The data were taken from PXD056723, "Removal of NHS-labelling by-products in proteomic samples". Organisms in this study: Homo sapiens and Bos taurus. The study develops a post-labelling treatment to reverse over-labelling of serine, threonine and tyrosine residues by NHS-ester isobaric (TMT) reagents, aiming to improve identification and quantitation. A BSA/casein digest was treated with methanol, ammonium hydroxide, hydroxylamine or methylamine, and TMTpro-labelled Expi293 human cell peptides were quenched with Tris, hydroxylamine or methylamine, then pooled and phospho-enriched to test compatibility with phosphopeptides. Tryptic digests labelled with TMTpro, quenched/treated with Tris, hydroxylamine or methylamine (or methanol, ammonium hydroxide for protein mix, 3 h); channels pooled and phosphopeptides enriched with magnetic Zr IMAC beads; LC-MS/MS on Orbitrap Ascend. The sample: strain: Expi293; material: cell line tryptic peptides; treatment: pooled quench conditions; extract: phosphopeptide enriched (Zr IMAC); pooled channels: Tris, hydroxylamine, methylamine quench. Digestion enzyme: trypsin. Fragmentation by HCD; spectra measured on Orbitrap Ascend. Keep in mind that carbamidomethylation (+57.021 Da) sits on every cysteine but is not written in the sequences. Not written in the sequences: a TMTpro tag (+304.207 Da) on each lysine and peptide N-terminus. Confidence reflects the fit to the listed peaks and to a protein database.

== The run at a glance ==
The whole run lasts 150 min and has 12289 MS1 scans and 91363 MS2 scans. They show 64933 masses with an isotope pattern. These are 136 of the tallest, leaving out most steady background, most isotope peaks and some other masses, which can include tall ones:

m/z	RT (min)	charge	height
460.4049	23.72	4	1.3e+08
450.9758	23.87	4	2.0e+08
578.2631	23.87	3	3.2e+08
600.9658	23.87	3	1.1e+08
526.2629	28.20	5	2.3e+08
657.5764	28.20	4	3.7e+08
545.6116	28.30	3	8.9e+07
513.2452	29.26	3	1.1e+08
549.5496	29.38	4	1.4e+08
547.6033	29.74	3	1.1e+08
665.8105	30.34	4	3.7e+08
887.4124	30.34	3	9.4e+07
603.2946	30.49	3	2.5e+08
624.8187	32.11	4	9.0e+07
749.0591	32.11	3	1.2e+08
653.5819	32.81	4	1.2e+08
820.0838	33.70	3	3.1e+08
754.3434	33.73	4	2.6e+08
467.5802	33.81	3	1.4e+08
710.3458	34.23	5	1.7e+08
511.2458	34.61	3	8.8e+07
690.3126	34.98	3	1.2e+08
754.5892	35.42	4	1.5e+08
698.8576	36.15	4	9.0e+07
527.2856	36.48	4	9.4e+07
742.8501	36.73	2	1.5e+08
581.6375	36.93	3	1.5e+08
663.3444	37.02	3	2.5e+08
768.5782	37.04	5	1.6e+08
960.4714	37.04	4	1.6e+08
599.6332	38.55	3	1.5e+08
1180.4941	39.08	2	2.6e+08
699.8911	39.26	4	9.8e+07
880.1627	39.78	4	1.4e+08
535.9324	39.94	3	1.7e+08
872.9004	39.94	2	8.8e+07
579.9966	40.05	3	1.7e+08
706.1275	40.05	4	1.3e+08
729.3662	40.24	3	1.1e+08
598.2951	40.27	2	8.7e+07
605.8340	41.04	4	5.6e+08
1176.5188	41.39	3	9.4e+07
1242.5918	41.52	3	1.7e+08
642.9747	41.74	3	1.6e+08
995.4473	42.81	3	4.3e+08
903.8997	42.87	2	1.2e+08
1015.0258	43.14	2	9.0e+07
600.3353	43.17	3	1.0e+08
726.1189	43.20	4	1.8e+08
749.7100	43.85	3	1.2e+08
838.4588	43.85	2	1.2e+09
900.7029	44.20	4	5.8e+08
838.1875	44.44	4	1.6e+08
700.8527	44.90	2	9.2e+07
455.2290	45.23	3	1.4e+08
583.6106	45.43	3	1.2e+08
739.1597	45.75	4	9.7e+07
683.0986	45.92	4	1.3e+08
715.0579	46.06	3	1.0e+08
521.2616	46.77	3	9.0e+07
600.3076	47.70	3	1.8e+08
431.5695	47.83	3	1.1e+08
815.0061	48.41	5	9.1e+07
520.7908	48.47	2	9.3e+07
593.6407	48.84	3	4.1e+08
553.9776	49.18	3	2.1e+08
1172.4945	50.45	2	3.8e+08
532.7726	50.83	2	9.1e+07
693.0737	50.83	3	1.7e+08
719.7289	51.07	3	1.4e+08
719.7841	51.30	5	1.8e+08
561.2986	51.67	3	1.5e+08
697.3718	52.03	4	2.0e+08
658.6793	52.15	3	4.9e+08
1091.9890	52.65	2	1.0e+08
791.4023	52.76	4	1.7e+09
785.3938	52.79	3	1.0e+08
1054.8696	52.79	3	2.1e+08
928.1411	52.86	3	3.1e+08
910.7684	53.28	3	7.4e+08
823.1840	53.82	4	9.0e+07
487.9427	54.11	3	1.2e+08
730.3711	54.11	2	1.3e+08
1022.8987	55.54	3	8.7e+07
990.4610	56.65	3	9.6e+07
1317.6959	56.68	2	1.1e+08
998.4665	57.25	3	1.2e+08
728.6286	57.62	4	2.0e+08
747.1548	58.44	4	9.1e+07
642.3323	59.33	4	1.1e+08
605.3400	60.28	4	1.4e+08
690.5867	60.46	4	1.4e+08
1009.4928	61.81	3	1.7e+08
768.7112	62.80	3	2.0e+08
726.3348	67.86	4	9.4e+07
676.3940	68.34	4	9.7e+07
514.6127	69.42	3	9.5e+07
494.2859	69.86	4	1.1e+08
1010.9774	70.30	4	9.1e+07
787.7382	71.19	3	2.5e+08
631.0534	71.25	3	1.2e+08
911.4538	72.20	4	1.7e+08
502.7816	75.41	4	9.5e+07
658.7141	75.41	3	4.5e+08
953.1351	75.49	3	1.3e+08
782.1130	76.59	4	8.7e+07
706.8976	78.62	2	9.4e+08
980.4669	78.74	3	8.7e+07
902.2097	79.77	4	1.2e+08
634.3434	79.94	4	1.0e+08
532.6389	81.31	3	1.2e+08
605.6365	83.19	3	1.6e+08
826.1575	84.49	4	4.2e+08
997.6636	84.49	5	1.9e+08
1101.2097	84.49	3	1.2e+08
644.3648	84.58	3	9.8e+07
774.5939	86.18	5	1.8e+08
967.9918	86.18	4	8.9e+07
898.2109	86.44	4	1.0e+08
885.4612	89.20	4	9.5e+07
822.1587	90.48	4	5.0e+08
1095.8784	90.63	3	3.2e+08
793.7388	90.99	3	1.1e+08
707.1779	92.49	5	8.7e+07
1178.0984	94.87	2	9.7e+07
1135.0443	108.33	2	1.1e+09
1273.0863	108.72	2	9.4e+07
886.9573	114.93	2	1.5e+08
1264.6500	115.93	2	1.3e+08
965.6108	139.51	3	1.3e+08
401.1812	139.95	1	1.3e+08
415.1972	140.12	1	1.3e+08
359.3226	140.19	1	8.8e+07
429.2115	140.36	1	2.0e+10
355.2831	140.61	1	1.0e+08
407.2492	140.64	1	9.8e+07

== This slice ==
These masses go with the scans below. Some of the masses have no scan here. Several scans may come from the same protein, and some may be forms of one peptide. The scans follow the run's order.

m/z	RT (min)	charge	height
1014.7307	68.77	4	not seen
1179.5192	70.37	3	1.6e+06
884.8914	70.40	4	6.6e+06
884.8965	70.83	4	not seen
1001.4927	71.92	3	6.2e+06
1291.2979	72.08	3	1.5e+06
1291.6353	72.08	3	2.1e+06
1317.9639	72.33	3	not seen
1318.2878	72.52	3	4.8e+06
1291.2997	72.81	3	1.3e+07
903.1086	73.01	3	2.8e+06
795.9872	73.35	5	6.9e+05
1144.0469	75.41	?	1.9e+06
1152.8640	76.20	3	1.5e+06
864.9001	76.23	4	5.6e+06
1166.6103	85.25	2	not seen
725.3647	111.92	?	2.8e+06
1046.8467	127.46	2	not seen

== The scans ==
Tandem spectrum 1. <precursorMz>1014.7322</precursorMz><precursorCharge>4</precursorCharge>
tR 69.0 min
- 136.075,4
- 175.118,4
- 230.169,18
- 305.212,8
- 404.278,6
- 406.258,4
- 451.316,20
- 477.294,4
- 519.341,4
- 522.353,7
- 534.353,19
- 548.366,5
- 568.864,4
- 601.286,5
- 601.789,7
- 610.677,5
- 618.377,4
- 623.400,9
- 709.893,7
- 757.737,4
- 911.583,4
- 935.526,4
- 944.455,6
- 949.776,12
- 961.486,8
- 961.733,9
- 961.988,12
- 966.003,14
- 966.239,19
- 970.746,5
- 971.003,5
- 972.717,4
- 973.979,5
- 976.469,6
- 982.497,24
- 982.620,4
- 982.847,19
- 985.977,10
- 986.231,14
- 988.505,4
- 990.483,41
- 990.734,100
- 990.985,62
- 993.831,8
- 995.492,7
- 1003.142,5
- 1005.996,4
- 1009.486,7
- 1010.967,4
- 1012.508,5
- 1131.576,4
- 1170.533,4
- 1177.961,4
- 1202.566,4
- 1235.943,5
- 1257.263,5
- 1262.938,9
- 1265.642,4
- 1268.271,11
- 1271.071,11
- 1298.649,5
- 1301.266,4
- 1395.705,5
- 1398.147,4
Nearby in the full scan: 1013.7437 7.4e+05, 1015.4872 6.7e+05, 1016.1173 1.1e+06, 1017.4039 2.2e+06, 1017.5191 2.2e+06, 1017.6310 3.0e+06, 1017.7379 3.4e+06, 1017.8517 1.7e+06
Assigned peaks: y1 451.316; y4++ 534.353; y7++ 709.893; b1 406.258; b2 477.294; b9++ 601.286; y5-H3PO4++ 568.864; cleaved tag 305.212
Peptide call: TAHNSEAADLEES(ph)FNEHELEPSS(ph)PKSK
Match probability: 0.75
Not ruled out: TAHNSEAADLEESFNEHELEPS(ph)S(ph)PKSK (0.10)

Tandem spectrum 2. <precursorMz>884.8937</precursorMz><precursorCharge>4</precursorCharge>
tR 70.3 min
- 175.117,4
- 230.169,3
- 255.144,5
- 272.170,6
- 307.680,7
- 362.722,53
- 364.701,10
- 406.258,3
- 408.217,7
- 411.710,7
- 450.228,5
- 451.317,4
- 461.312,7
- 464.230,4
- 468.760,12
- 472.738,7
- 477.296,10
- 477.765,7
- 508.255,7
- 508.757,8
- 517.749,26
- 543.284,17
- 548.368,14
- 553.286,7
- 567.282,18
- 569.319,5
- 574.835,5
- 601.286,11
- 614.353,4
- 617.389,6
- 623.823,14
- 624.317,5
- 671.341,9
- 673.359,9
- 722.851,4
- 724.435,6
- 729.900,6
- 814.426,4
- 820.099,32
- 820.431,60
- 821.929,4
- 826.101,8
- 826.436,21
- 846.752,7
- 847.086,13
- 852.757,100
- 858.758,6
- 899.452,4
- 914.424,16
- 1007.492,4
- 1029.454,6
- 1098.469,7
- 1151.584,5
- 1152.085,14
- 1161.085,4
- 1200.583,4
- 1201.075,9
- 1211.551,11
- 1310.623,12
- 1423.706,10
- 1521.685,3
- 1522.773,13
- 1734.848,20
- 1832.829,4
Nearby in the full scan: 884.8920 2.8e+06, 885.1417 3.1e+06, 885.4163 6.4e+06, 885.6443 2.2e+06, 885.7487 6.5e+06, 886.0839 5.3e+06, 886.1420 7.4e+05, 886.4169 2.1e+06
Assigned peaks: y1 451.317; y2 548.368; y5 899.452; y5++ 450.228; b1 406.258; b2 477.296; b3 614.353; b3++ 307.680; b4++ 364.701; b5++ 408.217; b6++ 472.738; b7++ 508.255; b9++ 601.286; y3-H3PO4 617.389; b7++ isotope 508.757
Peptide call: TAHNSEAADLEES(ph)FNEHELEPSS(ph)PK
Match probability: 0.85

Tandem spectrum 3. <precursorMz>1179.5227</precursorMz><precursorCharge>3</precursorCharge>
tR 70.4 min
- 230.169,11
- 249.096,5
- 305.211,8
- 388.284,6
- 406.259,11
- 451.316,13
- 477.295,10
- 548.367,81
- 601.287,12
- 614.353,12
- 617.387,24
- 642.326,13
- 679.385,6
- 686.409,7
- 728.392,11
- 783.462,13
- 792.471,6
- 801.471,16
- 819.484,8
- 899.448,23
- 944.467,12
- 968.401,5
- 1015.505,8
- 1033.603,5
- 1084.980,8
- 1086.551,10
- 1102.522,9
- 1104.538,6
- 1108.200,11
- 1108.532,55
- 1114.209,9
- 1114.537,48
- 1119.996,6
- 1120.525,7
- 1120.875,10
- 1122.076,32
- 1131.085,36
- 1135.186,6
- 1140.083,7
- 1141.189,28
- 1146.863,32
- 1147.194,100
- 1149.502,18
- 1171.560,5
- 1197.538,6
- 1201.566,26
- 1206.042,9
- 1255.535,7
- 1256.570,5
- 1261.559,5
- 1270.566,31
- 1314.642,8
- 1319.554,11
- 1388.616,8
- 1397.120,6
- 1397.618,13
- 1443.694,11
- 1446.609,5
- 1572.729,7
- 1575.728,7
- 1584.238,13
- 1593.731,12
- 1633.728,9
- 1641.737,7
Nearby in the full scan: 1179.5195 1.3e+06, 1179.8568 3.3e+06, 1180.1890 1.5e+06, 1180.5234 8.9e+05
Same neutral mass as scan 2, in a different charge state and at about the same time. The peaks in common include that scan's b1, b2, b3, b9++, y1, y2 and y5.
Assigned peaks: y1 451.316; y2 548.367; y5 899.448; b1 406.259; b2 477.295; b3 614.353; b4 728.392; b6 944.467; b7 1015.505; b9 1201.566; b9++ 601.287; b10 1314.642; b11 1443.694; b12 1572.729; b20++ 1319.554; y3-H3PO4 617.387; y5-H3PO4 801.471; y11-NH3 1633.728; b17-H3PO4++ 1084.980; b18-H3PO4++ 1149.502; b19-H3PO4++ 1206.042; b20-H3PO4++ 1270.566; precursor-H3PO4+++ 1146.863; cleaved tag 305.211; precursor-H3PO4+++ isotope 1147.194
Peptide call: TAHNSEAADLEES(ph)FNEHELEPSS(ph)PK
Match probability: 0.98

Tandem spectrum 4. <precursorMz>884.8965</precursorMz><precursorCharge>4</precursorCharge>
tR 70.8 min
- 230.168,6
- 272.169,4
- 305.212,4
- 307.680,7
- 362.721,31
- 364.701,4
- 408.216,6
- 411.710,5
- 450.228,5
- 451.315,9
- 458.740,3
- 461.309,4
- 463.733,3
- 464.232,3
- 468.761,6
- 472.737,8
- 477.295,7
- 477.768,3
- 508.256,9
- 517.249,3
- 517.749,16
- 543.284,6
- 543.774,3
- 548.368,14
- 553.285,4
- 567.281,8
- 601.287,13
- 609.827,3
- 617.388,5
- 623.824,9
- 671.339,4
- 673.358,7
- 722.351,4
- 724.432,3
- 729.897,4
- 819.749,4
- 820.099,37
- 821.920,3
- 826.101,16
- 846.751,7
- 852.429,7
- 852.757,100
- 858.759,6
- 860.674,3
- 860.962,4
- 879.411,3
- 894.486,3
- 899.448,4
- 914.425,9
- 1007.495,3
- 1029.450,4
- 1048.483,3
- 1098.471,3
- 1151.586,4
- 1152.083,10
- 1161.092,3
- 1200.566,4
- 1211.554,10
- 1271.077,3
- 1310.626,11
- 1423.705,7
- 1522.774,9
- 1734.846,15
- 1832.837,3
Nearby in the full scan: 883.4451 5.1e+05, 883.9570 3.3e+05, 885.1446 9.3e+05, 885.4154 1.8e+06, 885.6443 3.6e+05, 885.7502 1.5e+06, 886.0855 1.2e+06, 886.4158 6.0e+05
Same neutral mass as scan 3, in a different charge state and at about the same time. Shared peaks include scan 3's b2, b9++, y1, y2 and y5.
Assigned peaks: y1 451.315; y2 548.368; y5 899.448; y5++ 450.228; b2 477.295; b3++ 307.680; b4++ 364.701; b5++ 408.216; b6++ 472.737; b7++ 508.256; b8++ 543.774; b9++ 601.287; b11++ 722.351; y3-H3PO4 617.388; b6-H2O++ 463.733; cleaved tag 305.212
Peptide call: TAHNSEAADLEES(ph)FNEHELEPSS(ph)PK
Match probability: 0.95

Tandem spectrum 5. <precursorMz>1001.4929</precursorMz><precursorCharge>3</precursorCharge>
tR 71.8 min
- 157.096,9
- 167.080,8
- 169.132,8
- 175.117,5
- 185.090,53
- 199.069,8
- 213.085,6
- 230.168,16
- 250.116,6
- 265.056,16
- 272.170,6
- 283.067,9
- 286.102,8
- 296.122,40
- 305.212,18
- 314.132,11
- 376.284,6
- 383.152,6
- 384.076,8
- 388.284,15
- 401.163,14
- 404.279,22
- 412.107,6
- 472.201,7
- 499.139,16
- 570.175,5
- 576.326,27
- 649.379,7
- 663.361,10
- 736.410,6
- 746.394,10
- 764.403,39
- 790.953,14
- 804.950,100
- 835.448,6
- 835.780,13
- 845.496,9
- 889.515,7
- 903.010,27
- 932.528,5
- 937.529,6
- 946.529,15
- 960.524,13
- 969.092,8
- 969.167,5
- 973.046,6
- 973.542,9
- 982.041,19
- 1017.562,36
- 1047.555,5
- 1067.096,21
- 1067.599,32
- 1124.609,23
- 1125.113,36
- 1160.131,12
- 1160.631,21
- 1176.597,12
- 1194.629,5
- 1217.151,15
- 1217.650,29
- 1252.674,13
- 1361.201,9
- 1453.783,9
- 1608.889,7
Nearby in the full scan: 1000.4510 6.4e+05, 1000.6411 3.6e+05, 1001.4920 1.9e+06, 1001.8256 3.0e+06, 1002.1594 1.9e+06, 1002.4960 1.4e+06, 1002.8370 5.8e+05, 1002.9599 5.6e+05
Assigned peaks: y2 283.067; y3 412.107; y4 499.139; y5 570.175; b1 404.279; b3 576.326; b4 663.361; b5 764.403; b7 960.524; b8 1047.555; b9 1176.597; b10 1608.889; b10++ 804.950; b12++ 903.010; b13++ 946.529; b14++ 982.041; b15++ 1017.562; b16++ 1067.096; b17++ 1124.609; b18++ 1160.131; b19++ 1217.151; b20++ 1252.674; y2-H3PO4 185.090; y2-H2O 265.056; y3-H3PO4 314.132; y4-H3PO4 401.163; y5-H3PO4 472.201; b5-H2O 746.394; b13-H2O++ 937.529; b14-H2O++ 973.046; a1 376.284; a5 736.410; a7 932.528; int(SES(ph)) 384.076; int(SEK) 649.379; int(PVSEK) 845.496; cleaved tag 305.212; b14-H2O++ isotope 973.542; b16++ isotope 1067.599; b17++ isotope 1125.113; b18++ isotope 1160.631; b19++ isotope 1217.650
Peptide call: VGDSTPVSEKPVSAAVDANASES(ph)P
Match probability: 0.99

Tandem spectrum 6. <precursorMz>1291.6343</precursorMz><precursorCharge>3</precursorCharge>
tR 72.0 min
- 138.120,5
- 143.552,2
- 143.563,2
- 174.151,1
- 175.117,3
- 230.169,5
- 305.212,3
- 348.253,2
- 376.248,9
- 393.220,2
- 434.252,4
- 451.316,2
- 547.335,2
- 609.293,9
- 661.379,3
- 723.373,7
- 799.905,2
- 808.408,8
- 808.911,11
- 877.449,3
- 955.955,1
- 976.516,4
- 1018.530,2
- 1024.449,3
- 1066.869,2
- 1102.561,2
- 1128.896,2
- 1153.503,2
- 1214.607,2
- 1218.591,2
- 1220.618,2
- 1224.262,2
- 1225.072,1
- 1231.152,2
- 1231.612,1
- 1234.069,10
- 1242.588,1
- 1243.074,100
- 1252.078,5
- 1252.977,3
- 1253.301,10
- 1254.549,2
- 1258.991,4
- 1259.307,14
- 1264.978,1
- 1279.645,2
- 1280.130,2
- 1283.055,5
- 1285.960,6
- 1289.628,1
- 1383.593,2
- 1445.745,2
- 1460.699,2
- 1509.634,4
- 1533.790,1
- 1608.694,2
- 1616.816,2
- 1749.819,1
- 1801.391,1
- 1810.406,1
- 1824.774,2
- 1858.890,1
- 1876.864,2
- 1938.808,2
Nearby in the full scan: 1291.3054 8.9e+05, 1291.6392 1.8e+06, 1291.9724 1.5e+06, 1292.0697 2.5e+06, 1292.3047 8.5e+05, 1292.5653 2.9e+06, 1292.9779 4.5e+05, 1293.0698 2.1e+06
Assigned peaks: b1 376.248; b7 1018.530; b11 1445.745; b11++ 723.373; b18++ 1279.645; b13-H3PO4++ 808.408; a1 348.253; cleaved tag 305.212; b13-H3PO4++ isotope 808.911
Peptide call: APTTVEDRVGDST(ph)PVSEKPVSAAVDANASESP with an M+1 precursor
Match probability: 0.35
Not ruled out: APTTVEDRVGDS(ph)TPVSEKPVSAAVDANASESP with an M+1 precursor (0.15)

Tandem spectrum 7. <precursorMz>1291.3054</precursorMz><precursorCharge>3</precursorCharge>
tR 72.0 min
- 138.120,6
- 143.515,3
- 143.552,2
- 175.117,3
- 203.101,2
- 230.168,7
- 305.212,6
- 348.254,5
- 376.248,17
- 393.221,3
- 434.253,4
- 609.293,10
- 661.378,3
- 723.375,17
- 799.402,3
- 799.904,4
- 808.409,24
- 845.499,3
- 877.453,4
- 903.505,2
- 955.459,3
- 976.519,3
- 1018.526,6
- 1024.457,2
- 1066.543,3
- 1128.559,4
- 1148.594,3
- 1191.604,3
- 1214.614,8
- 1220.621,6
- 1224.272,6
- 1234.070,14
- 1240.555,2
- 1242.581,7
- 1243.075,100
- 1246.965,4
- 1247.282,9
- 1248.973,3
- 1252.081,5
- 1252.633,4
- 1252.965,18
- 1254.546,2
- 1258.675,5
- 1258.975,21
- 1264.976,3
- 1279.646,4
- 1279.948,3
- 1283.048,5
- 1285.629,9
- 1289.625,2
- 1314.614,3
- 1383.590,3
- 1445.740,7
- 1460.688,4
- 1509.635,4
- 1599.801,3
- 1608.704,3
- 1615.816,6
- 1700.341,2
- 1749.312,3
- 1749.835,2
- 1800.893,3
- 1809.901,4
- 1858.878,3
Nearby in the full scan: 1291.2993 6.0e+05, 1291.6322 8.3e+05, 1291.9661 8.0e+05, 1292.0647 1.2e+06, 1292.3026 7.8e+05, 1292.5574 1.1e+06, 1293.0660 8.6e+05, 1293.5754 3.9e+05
Assigned peaks: y2 203.101; y14 1314.614; b1 376.248; b6 903.505; b7 1018.526; b11 1445.740; b11++ 723.375; b15++ 955.459; b18++ 1279.646; b13-H3PO4 1615.816; b13-H3PO4++ 808.409; a1 348.254; precursor-NH3+++ 1285.629; int(PVSEK) 845.499; cleaved tag 305.212
Peptide call: APTTVEDRVGDST(ph)PVSEKPVSAAVDANASESP
Match probability: 0.70
Not ruled out: APTTVEDRVGDS(ph)TPVSEKPVSAAVDANASESP (0.15)

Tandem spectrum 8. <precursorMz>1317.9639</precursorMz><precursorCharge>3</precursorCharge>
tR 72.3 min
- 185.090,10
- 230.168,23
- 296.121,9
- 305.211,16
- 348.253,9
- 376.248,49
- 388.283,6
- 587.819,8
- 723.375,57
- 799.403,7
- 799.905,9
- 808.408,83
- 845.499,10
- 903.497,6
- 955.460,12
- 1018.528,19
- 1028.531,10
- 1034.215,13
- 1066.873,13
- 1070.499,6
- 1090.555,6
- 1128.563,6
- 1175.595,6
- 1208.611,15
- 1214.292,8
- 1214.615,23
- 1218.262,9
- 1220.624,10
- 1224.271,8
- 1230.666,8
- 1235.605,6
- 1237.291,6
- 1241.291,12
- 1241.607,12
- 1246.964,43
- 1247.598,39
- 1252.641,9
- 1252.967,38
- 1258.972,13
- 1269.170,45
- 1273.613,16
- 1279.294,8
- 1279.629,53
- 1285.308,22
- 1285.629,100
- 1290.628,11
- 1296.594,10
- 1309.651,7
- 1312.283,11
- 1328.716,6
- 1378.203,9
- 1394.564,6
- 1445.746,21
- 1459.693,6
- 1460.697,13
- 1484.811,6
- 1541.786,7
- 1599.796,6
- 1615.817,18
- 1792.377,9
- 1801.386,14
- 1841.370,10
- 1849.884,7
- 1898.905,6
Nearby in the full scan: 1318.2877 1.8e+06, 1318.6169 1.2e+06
Assigned peaks: y14 1394.564; b1 376.248; b6 903.497; b7 1018.528; b8++ 587.819; b11 1445.746; b11++ 723.375; b15++ 955.460; b18++ 1279.629; b24++ 1541.786; y2-H3PO4 185.090; y14-H3PO4 1296.594; b13-H3PO4 1615.817; b13-H3PO4++ 808.408; b18-H3PO4++ 1230.666; b20-H3PO4++ 1328.716; a1 348.253; precursor-H3PO4+++ 1285.308; precursor-NH3+++ 1312.283; int(PVSEK) 845.499; cleaved tag 305.211
Peptide call: APTTVEDRVGDST(ph)PVSEKPVSAAVDANASES(ph)P
Match probability: 0.35
Not ruled out: APTTVEDRVGDST(ph)PVSEKPVSAAVDANAS(ph)ESP (0.30); APTTVEDRVGDS(ph)TPVSEKPVSAAVDANASES(ph)P (0.10); APTTVEDRVGDS(ph)TPVSEKPVSAAVDANAS(ph)ESP (0.10)

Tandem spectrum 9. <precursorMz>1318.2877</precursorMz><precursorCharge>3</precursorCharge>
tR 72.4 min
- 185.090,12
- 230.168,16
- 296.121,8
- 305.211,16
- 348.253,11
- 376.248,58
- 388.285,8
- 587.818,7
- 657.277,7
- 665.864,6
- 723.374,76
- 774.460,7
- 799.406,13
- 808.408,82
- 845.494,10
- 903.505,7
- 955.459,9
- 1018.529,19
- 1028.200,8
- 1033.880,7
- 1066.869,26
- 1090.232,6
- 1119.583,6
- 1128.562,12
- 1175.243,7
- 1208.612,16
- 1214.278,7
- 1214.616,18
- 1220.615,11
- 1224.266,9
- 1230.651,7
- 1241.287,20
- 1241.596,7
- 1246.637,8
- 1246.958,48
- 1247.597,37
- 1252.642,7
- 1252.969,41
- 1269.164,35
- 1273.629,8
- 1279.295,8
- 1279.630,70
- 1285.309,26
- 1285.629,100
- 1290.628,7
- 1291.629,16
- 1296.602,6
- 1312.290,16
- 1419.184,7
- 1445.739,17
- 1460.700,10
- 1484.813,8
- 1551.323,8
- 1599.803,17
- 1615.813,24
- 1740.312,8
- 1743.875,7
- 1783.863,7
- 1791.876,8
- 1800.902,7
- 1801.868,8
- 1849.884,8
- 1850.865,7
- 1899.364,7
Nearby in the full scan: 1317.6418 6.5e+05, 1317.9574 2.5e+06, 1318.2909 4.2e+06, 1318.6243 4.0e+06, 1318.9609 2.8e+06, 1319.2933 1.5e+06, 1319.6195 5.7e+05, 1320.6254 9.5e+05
Assigned peaks: b1 376.248; b5 774.460; b6 903.505; b7 1018.529; b8++ 587.818; b10++ 665.864; b11 1445.739; b11++ 723.374; b15++ 955.459; b18++ 1279.630; y2-H3PO4 185.090; y7-H3PO4 657.277; y14-H3PO4 1296.602; b13-H3PO4 1615.813; b13-H3PO4++ 808.408; b18-H3PO4++ 1230.651; a1 348.253; precursor-H3PO4+++ 1285.309; precursor-NH3+++ 1312.290; int(PVSEK) 845.494; cleaved tag 305.211
Peptide call: APTTVEDRVGDST(ph)PVSEKPVSAAVDANASES(ph)P with an M+1 precursor
Match probability: 0.55
Not ruled out: APTTVEDRVGDS(ph)TPVSEKPVSAAVDANASES(ph)P with an M+1 precursor (0.15); APTTVEDRVGDST(ph)PVSEKPVSAAVDANAS(ph)ESP with an M+1 precursor (0.10)

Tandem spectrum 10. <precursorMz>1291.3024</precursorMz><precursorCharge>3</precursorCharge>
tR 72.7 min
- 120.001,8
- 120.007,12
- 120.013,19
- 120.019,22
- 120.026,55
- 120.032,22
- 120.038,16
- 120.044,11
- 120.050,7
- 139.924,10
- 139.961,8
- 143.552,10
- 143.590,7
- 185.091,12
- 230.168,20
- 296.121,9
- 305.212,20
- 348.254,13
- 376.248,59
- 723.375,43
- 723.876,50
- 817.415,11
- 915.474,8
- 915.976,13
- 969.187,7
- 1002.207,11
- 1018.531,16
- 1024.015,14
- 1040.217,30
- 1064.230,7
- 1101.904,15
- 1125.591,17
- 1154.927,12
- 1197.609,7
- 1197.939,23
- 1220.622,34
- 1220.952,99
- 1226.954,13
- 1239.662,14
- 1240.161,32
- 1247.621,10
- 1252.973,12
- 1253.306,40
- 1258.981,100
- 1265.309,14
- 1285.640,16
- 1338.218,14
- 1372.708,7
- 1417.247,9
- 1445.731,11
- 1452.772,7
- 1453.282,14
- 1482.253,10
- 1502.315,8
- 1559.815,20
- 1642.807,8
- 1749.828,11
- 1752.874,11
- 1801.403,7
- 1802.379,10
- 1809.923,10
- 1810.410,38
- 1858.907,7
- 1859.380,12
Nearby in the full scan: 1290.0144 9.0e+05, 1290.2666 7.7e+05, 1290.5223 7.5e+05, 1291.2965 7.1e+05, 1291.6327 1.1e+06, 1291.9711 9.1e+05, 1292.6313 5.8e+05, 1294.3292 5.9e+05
Assigned peaks: b1 376.248; b7 1018.531; b11 1445.731; b11++ 723.375; b13++ 817.415; b15++ 915.474; b18++ 1239.662; y2-H3PO4 185.091; b21-NH3++ 1372.708; a1 348.254; cleaved tag 305.212; b11++ isotope 723.876; b15++ isotope 915.976; b18++ isotope 1240.161
Peptide call: APTTVEDRVGDSTPVSEKPVSAAVDANASES(ph)P
Match probability: 0.30
Not ruled out: APTTVEDRVGDSTPVSEKPVSAAVDANAS(ph)ESP (0.20); APTTVEDRVGDSTPVSEKPVS(ph)AAVDANASESP (0.10)

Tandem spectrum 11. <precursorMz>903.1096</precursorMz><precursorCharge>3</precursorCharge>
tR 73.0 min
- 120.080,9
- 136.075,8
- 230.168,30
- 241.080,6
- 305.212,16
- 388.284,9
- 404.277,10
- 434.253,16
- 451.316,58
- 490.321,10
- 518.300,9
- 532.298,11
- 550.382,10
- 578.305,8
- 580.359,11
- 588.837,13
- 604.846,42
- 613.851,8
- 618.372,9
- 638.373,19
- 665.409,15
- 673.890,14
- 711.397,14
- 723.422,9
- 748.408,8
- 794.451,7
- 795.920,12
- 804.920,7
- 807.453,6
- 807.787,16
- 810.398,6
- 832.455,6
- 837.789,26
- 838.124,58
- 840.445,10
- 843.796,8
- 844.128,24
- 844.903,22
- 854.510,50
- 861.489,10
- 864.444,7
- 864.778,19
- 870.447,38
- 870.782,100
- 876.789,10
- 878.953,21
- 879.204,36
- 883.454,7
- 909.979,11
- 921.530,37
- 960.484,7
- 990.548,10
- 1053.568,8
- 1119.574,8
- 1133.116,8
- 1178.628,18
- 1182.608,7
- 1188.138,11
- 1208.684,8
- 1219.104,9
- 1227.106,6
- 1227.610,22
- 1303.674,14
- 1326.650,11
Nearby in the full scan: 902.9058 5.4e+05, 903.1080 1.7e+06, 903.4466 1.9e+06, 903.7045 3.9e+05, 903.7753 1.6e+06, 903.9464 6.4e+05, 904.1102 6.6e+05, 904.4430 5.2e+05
Assigned peaks: y1 451.316; y2 580.359; y3 711.397; y5 921.530; b1 434.253; b3++ 490.321; b8++ 810.398; y4-NH3 807.453; y6-H3PO4 990.548; y9-H3PO4 1303.674; b5-H3PO4 1208.684; b5-H3PO4++ 604.846; b9-H3PO4++ 844.903; precursor-H3PO4+++ 870.447; cleaved tag 305.212; precursor-H3PO4+++ isotope 870.782
Peptide call: EIKCS(ph)PSES(ph)PLMEK
Match probability: 0.95

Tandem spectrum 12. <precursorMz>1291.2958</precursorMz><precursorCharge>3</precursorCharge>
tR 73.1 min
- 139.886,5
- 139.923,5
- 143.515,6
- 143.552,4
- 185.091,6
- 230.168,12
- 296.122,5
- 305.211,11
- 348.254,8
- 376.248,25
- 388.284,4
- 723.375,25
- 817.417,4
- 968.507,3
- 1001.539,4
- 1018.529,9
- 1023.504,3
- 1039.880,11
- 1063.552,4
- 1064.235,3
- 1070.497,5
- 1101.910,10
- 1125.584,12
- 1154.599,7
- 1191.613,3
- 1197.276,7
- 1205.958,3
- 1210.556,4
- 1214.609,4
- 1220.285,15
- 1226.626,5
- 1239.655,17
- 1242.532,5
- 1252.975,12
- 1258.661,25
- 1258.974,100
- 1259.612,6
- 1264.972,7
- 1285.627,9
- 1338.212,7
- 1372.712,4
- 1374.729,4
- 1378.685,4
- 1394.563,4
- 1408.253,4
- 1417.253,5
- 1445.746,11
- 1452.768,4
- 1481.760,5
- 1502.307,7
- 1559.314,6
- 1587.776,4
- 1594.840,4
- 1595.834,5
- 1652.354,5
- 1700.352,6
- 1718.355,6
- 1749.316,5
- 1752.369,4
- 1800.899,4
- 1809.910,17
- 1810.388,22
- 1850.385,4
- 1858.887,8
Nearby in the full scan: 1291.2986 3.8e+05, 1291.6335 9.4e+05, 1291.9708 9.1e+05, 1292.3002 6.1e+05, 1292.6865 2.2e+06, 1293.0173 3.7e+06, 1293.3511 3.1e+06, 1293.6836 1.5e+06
Relative to scan 5, the neutral mass is about 869.41 Da heavier. Shifted by that mass, divided by the ion's charge: that scan's b3 to 1445.746 (b11 here), b10++ to 1239.655 (b18++ here), b17++ to 1559.314 (b25++ here), b18++ to 1594.840 (b26++ here).
Assigned peaks: y14 1394.563; b1 376.248; b7 1018.529; b11 1445.746; b11++ 723.375; b13++ 817.417; b17++ 1023.504; b18++ 1239.655; b25++ 1559.314; b26++ 1594.840; y2-H3PO4 185.091; y25-H3PO4++ 1378.685; b21-NH3++ 1372.712; b22-NH3++ 1408.253; a1 348.254; precursor-NH3+++ 1285.627; cleaved tag 305.211
Peptide call: APTTVEDRVGDSTPVSEKPVSAAVDANASES(ph)P
Match probability: 0.75
Not ruled out: APTTVEDRVGDSTPVSEKPVSAAVDANAS(ph)ESP (0.15)

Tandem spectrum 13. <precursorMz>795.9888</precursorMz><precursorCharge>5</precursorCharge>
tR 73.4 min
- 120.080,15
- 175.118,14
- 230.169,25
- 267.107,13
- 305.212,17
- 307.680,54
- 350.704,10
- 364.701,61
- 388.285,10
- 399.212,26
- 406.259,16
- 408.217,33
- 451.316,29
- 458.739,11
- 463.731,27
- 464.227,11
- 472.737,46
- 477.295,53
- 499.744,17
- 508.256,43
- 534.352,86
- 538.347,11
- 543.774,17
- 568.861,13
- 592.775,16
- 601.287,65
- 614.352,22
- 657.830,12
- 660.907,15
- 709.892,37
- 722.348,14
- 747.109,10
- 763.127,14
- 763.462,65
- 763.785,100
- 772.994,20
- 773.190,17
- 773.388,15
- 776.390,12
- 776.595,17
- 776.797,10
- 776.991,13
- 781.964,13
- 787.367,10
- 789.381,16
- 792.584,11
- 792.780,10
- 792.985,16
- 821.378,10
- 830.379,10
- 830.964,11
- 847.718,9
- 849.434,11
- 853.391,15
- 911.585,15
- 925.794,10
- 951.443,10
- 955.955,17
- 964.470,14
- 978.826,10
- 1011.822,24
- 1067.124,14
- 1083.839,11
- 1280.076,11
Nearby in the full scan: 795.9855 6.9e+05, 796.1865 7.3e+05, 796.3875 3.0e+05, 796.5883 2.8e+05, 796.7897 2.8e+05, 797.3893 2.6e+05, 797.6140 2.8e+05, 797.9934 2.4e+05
Against scan 4, this peptide measures about 439.35 Da heavier. Shared peaks include that scan's b4++, b5++, b6++, b7++, b8++, b9++, b11++ and y1.
Assigned peaks: y1 451.316; y2 538.347; y4++ 534.352; y7++ 709.892; y18+++ 925.794; b1 406.259; b2 477.295; b3 614.352; b3++ 307.680; b4++ 364.701; b5++ 408.217; b6++ 472.737; b7++ 508.256; b8++ 543.774; b9++ 601.287; b10++ 657.830; b11++ 722.348; b13++ 830.379; b20+++ 853.391; y5-H3PO4++ 568.861; y7-H3PO4++ 660.907; y9-H3PO4++ 781.964; b5-H2O++ 399.212; b6-H2O++ 463.731; b6-NH3++ 464.227; b7-NH3++ 499.744; b9-NH3++ 592.775; b13-H2O++ 821.378; precursor-H3PO4^5 776.390; precursor-NH3^5 792.584; int(EH) 267.107; Imm-F 120.080; cleaved tag 305.212; precursor-H3PO4^5 isotope 776.595; precursor-H3PO4^5 2nd isotope 776.797; precursor-H3PO4^5 3rd isotope 776.991; precursor-NH3^5 isotope 792.780; precursor-NH3^5 2nd isotope 792.985
Peptide call: TAHNSEAADLEESFNEHELEPSS(ph)PKSK
Match probability: 0.95

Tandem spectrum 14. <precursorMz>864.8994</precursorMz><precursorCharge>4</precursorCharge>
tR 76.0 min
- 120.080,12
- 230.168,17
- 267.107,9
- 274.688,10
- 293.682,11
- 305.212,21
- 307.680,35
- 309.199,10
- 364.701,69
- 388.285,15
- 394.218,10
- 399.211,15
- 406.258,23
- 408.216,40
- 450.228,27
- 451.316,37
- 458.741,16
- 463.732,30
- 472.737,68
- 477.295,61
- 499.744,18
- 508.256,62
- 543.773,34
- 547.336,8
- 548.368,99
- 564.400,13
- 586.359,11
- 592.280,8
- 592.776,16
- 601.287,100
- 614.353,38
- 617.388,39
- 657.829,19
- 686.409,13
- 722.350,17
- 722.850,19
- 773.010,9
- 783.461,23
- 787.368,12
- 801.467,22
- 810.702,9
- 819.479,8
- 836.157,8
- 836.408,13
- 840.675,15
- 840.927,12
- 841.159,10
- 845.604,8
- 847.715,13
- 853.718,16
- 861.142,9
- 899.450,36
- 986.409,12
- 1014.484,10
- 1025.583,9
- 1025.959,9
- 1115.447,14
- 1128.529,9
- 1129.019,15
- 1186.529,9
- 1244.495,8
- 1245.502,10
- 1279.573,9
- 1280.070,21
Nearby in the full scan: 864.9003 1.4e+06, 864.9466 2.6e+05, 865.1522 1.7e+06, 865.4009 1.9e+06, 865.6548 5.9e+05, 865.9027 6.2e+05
Against scan 2, the neutral mass is about 79.98 Da lighter. Shared peaks include that scan's b5++, b6++, b7++, b9++, y1, y2, y5 and y5++.
Assigned peaks: y1 451.316; y2 548.368; y2++ 274.688; y5 899.450; y5++ 450.228; b1 406.258; b2 477.295; b3 614.353; b3++ 307.680; b4++ 364.701; b5++ 408.216; b6++ 472.737; b7++ 508.256; b8++ 543.773; b9++ 601.287; b10++ 657.829; b11++ 722.350; b20++ 1279.573; y3-H3PO4 617.388; y3-H3PO4++ 309.199; y5-H3PO4 801.467; b5-H2O++ 399.211; b6-H2O++ 463.732; b7-NH3++ 499.744; b9-H2O++ 592.280; b9-NH3++ 592.776; a3 586.359; int(EH) 267.107; Imm-F 120.080; cleaved tag 305.212; b11++ isotope 722.850; b20++ isotope 1280.070
Peptide call: TAHNSEAADLEESFNEHELEPSS(ph)PK
Match probability: 0.99

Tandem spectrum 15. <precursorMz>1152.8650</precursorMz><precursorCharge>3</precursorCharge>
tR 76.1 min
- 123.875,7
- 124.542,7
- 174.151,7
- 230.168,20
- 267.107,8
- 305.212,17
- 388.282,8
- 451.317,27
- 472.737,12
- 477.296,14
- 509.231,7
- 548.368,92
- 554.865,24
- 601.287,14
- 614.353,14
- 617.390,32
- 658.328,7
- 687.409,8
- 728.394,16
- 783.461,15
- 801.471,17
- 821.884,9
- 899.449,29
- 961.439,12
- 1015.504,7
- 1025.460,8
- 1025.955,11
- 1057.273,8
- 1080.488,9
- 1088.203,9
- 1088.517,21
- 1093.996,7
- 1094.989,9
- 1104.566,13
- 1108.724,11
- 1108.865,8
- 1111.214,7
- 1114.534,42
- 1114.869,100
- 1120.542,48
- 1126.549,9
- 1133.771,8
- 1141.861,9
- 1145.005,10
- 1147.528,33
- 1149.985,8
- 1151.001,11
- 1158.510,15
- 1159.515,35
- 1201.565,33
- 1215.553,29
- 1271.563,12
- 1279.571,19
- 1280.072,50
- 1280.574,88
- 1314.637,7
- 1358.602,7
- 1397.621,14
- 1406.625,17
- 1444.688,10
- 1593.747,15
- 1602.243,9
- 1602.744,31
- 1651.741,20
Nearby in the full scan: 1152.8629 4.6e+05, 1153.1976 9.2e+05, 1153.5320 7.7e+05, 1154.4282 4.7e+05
The same neutral mass as scan 14, in a different charge state and at about the same time. Recurring here: that scan's b2, b3, b6++, b9++, b20++, y1, y2 and y5.
Assigned peaks: y1 451.317; y2 548.368; y5 899.449; b2 477.296; b3 614.353; b4 728.394; b6++ 472.737; b7 1015.504; b9 1201.565; b9++ 601.287; b16++ 1025.460; b17++ 1093.996; b18++ 1158.510; b20++ 1279.571; y3-H3PO4 617.390; y5-H3PO4 801.471; int(EHEL) 509.231; cleaved tag 305.212; b16++ isotope 1025.955; b20++ isotope 1280.072; b20++ 2nd isotope 1280.574
Peptide call: TAHNSEAADLEESFNEHELEPSS(ph)PK
Match probability: 0.98

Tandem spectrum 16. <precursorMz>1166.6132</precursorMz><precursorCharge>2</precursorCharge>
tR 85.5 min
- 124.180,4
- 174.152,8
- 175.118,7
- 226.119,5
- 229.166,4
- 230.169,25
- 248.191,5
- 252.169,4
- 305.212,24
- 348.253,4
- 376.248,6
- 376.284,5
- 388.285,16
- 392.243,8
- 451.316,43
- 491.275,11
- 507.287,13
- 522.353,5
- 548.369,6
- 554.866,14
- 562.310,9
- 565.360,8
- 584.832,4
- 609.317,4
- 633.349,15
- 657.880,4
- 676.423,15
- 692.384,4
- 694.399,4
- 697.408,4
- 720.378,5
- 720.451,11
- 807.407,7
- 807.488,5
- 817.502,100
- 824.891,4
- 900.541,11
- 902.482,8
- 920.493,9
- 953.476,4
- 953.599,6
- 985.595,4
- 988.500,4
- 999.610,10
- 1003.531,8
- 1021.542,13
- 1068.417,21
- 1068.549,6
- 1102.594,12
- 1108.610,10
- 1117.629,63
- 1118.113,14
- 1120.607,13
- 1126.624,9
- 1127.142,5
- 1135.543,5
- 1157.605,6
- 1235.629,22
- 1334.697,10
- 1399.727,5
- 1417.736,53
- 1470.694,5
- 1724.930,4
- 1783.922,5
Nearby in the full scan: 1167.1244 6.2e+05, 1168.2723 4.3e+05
Assigned peaks: y1 451.316; y2 522.353; y4 720.451; y5 817.502; b1 376.248; b2 491.275; b3 562.310; b4 633.349; b5 720.378; b6 807.407; b7 920.493; b8 1021.542; b9 1120.607; b10 1235.629; b11 1334.697; y6-H3PO4 900.541; y7-H3PO4 999.610; y10-H3PO4++ 657.880; b7-H2O 902.482; b8-H2O 1003.531; b9-H2O 1102.594; b12-H3PO4 1417.736; b16-H3PO4 1783.922; a1 348.253; a5 692.384; precursor-H3PO4++ 1117.629; precursor-H2O++ 1157.605; cleaved tag 305.212
Peptide call: ADAASSLTVDVT(ph)PPTAK
Match probability: 0.99

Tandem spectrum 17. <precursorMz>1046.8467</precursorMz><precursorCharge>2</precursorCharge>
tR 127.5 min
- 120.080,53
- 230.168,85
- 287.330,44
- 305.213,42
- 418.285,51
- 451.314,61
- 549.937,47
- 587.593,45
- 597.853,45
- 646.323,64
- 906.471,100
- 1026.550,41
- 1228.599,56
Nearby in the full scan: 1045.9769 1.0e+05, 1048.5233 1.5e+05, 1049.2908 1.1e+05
Assigned peaks: -
Peptide call: unknown

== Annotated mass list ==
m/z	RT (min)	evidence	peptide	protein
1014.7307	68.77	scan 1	TAHNSEAADLEES(ph)FNEHELEPSS(ph)PKSK (site uncertain)	PHF6
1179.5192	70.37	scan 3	TAHNSEAADLEES(ph)FNEHELEPSS(ph)PK	PHF6
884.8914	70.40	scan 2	TAHNSEAADLEES(ph)FNEHELEPSS(ph)PK	PHF6
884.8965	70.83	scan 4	TAHNSEAADLEES(ph)FNEHELEPSS(ph)PK	PHF6
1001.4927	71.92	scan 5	VGDSTPVSEKPVSAAVDANASES(ph)P	GORASP2
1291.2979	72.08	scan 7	APTTVEDRVGDST(ph)PVSEKPVSAAVDANASESP (site uncertain)	GORASP2
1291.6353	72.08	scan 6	APTTVEDRVGDST(ph)PVSEKPVSAAVDANASESP with an M+1 precursor (only a guess)	GORASP2, if the peptide is right
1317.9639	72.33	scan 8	APTTVEDRVGDST(ph)PVSEKPVSAAVDANASES(ph)P (site uncertain)	GORASP2
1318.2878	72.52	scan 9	APTTVEDRVGDST(ph)PVSEKPVSAAVDANASES(ph)P with an M+1 precursor (uncertain)	GORASP2, if the peptide is right
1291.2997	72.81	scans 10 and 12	APTTVEDRVGDSTPVSEKPVSAAVDANASES(ph)P (site uncertain)	GORASP2
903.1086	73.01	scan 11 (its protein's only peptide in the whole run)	EIKCS(ph)PSES(ph)PLMEK	SLC20A1 (rests on one peptide)
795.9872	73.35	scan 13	TAHNSEAADLEESFNEHELEPSS(ph)PKSK	PHF6
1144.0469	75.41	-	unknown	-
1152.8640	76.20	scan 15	TAHNSEAADLEESFNEHELEPSS(ph)PK	PHF6
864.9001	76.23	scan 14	TAHNSEAADLEESFNEHELEPSS(ph)PK	PHF6
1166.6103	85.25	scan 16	ADAASSLTVDVT(ph)PPTAK	GORASP2
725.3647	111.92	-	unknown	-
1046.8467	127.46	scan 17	unknown	-

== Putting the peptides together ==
- Scans 1, 2, 3, 4, 13, 14 and 15: 2 peptides of PHD finger protein 6 (PHF6, A0AAF6Z126, Bos taurus). These scans cover residues 134-160 of its 366 residues.
- Scans 5, 7, 8, 12 and 16: 3 peptides of Golgi reassembly-stacking protein 2 (GORASP2, Q9H8Y8). These scans cover residues 404-452 of its 452 residues. Scans 6, 9 and 10 may belong here too.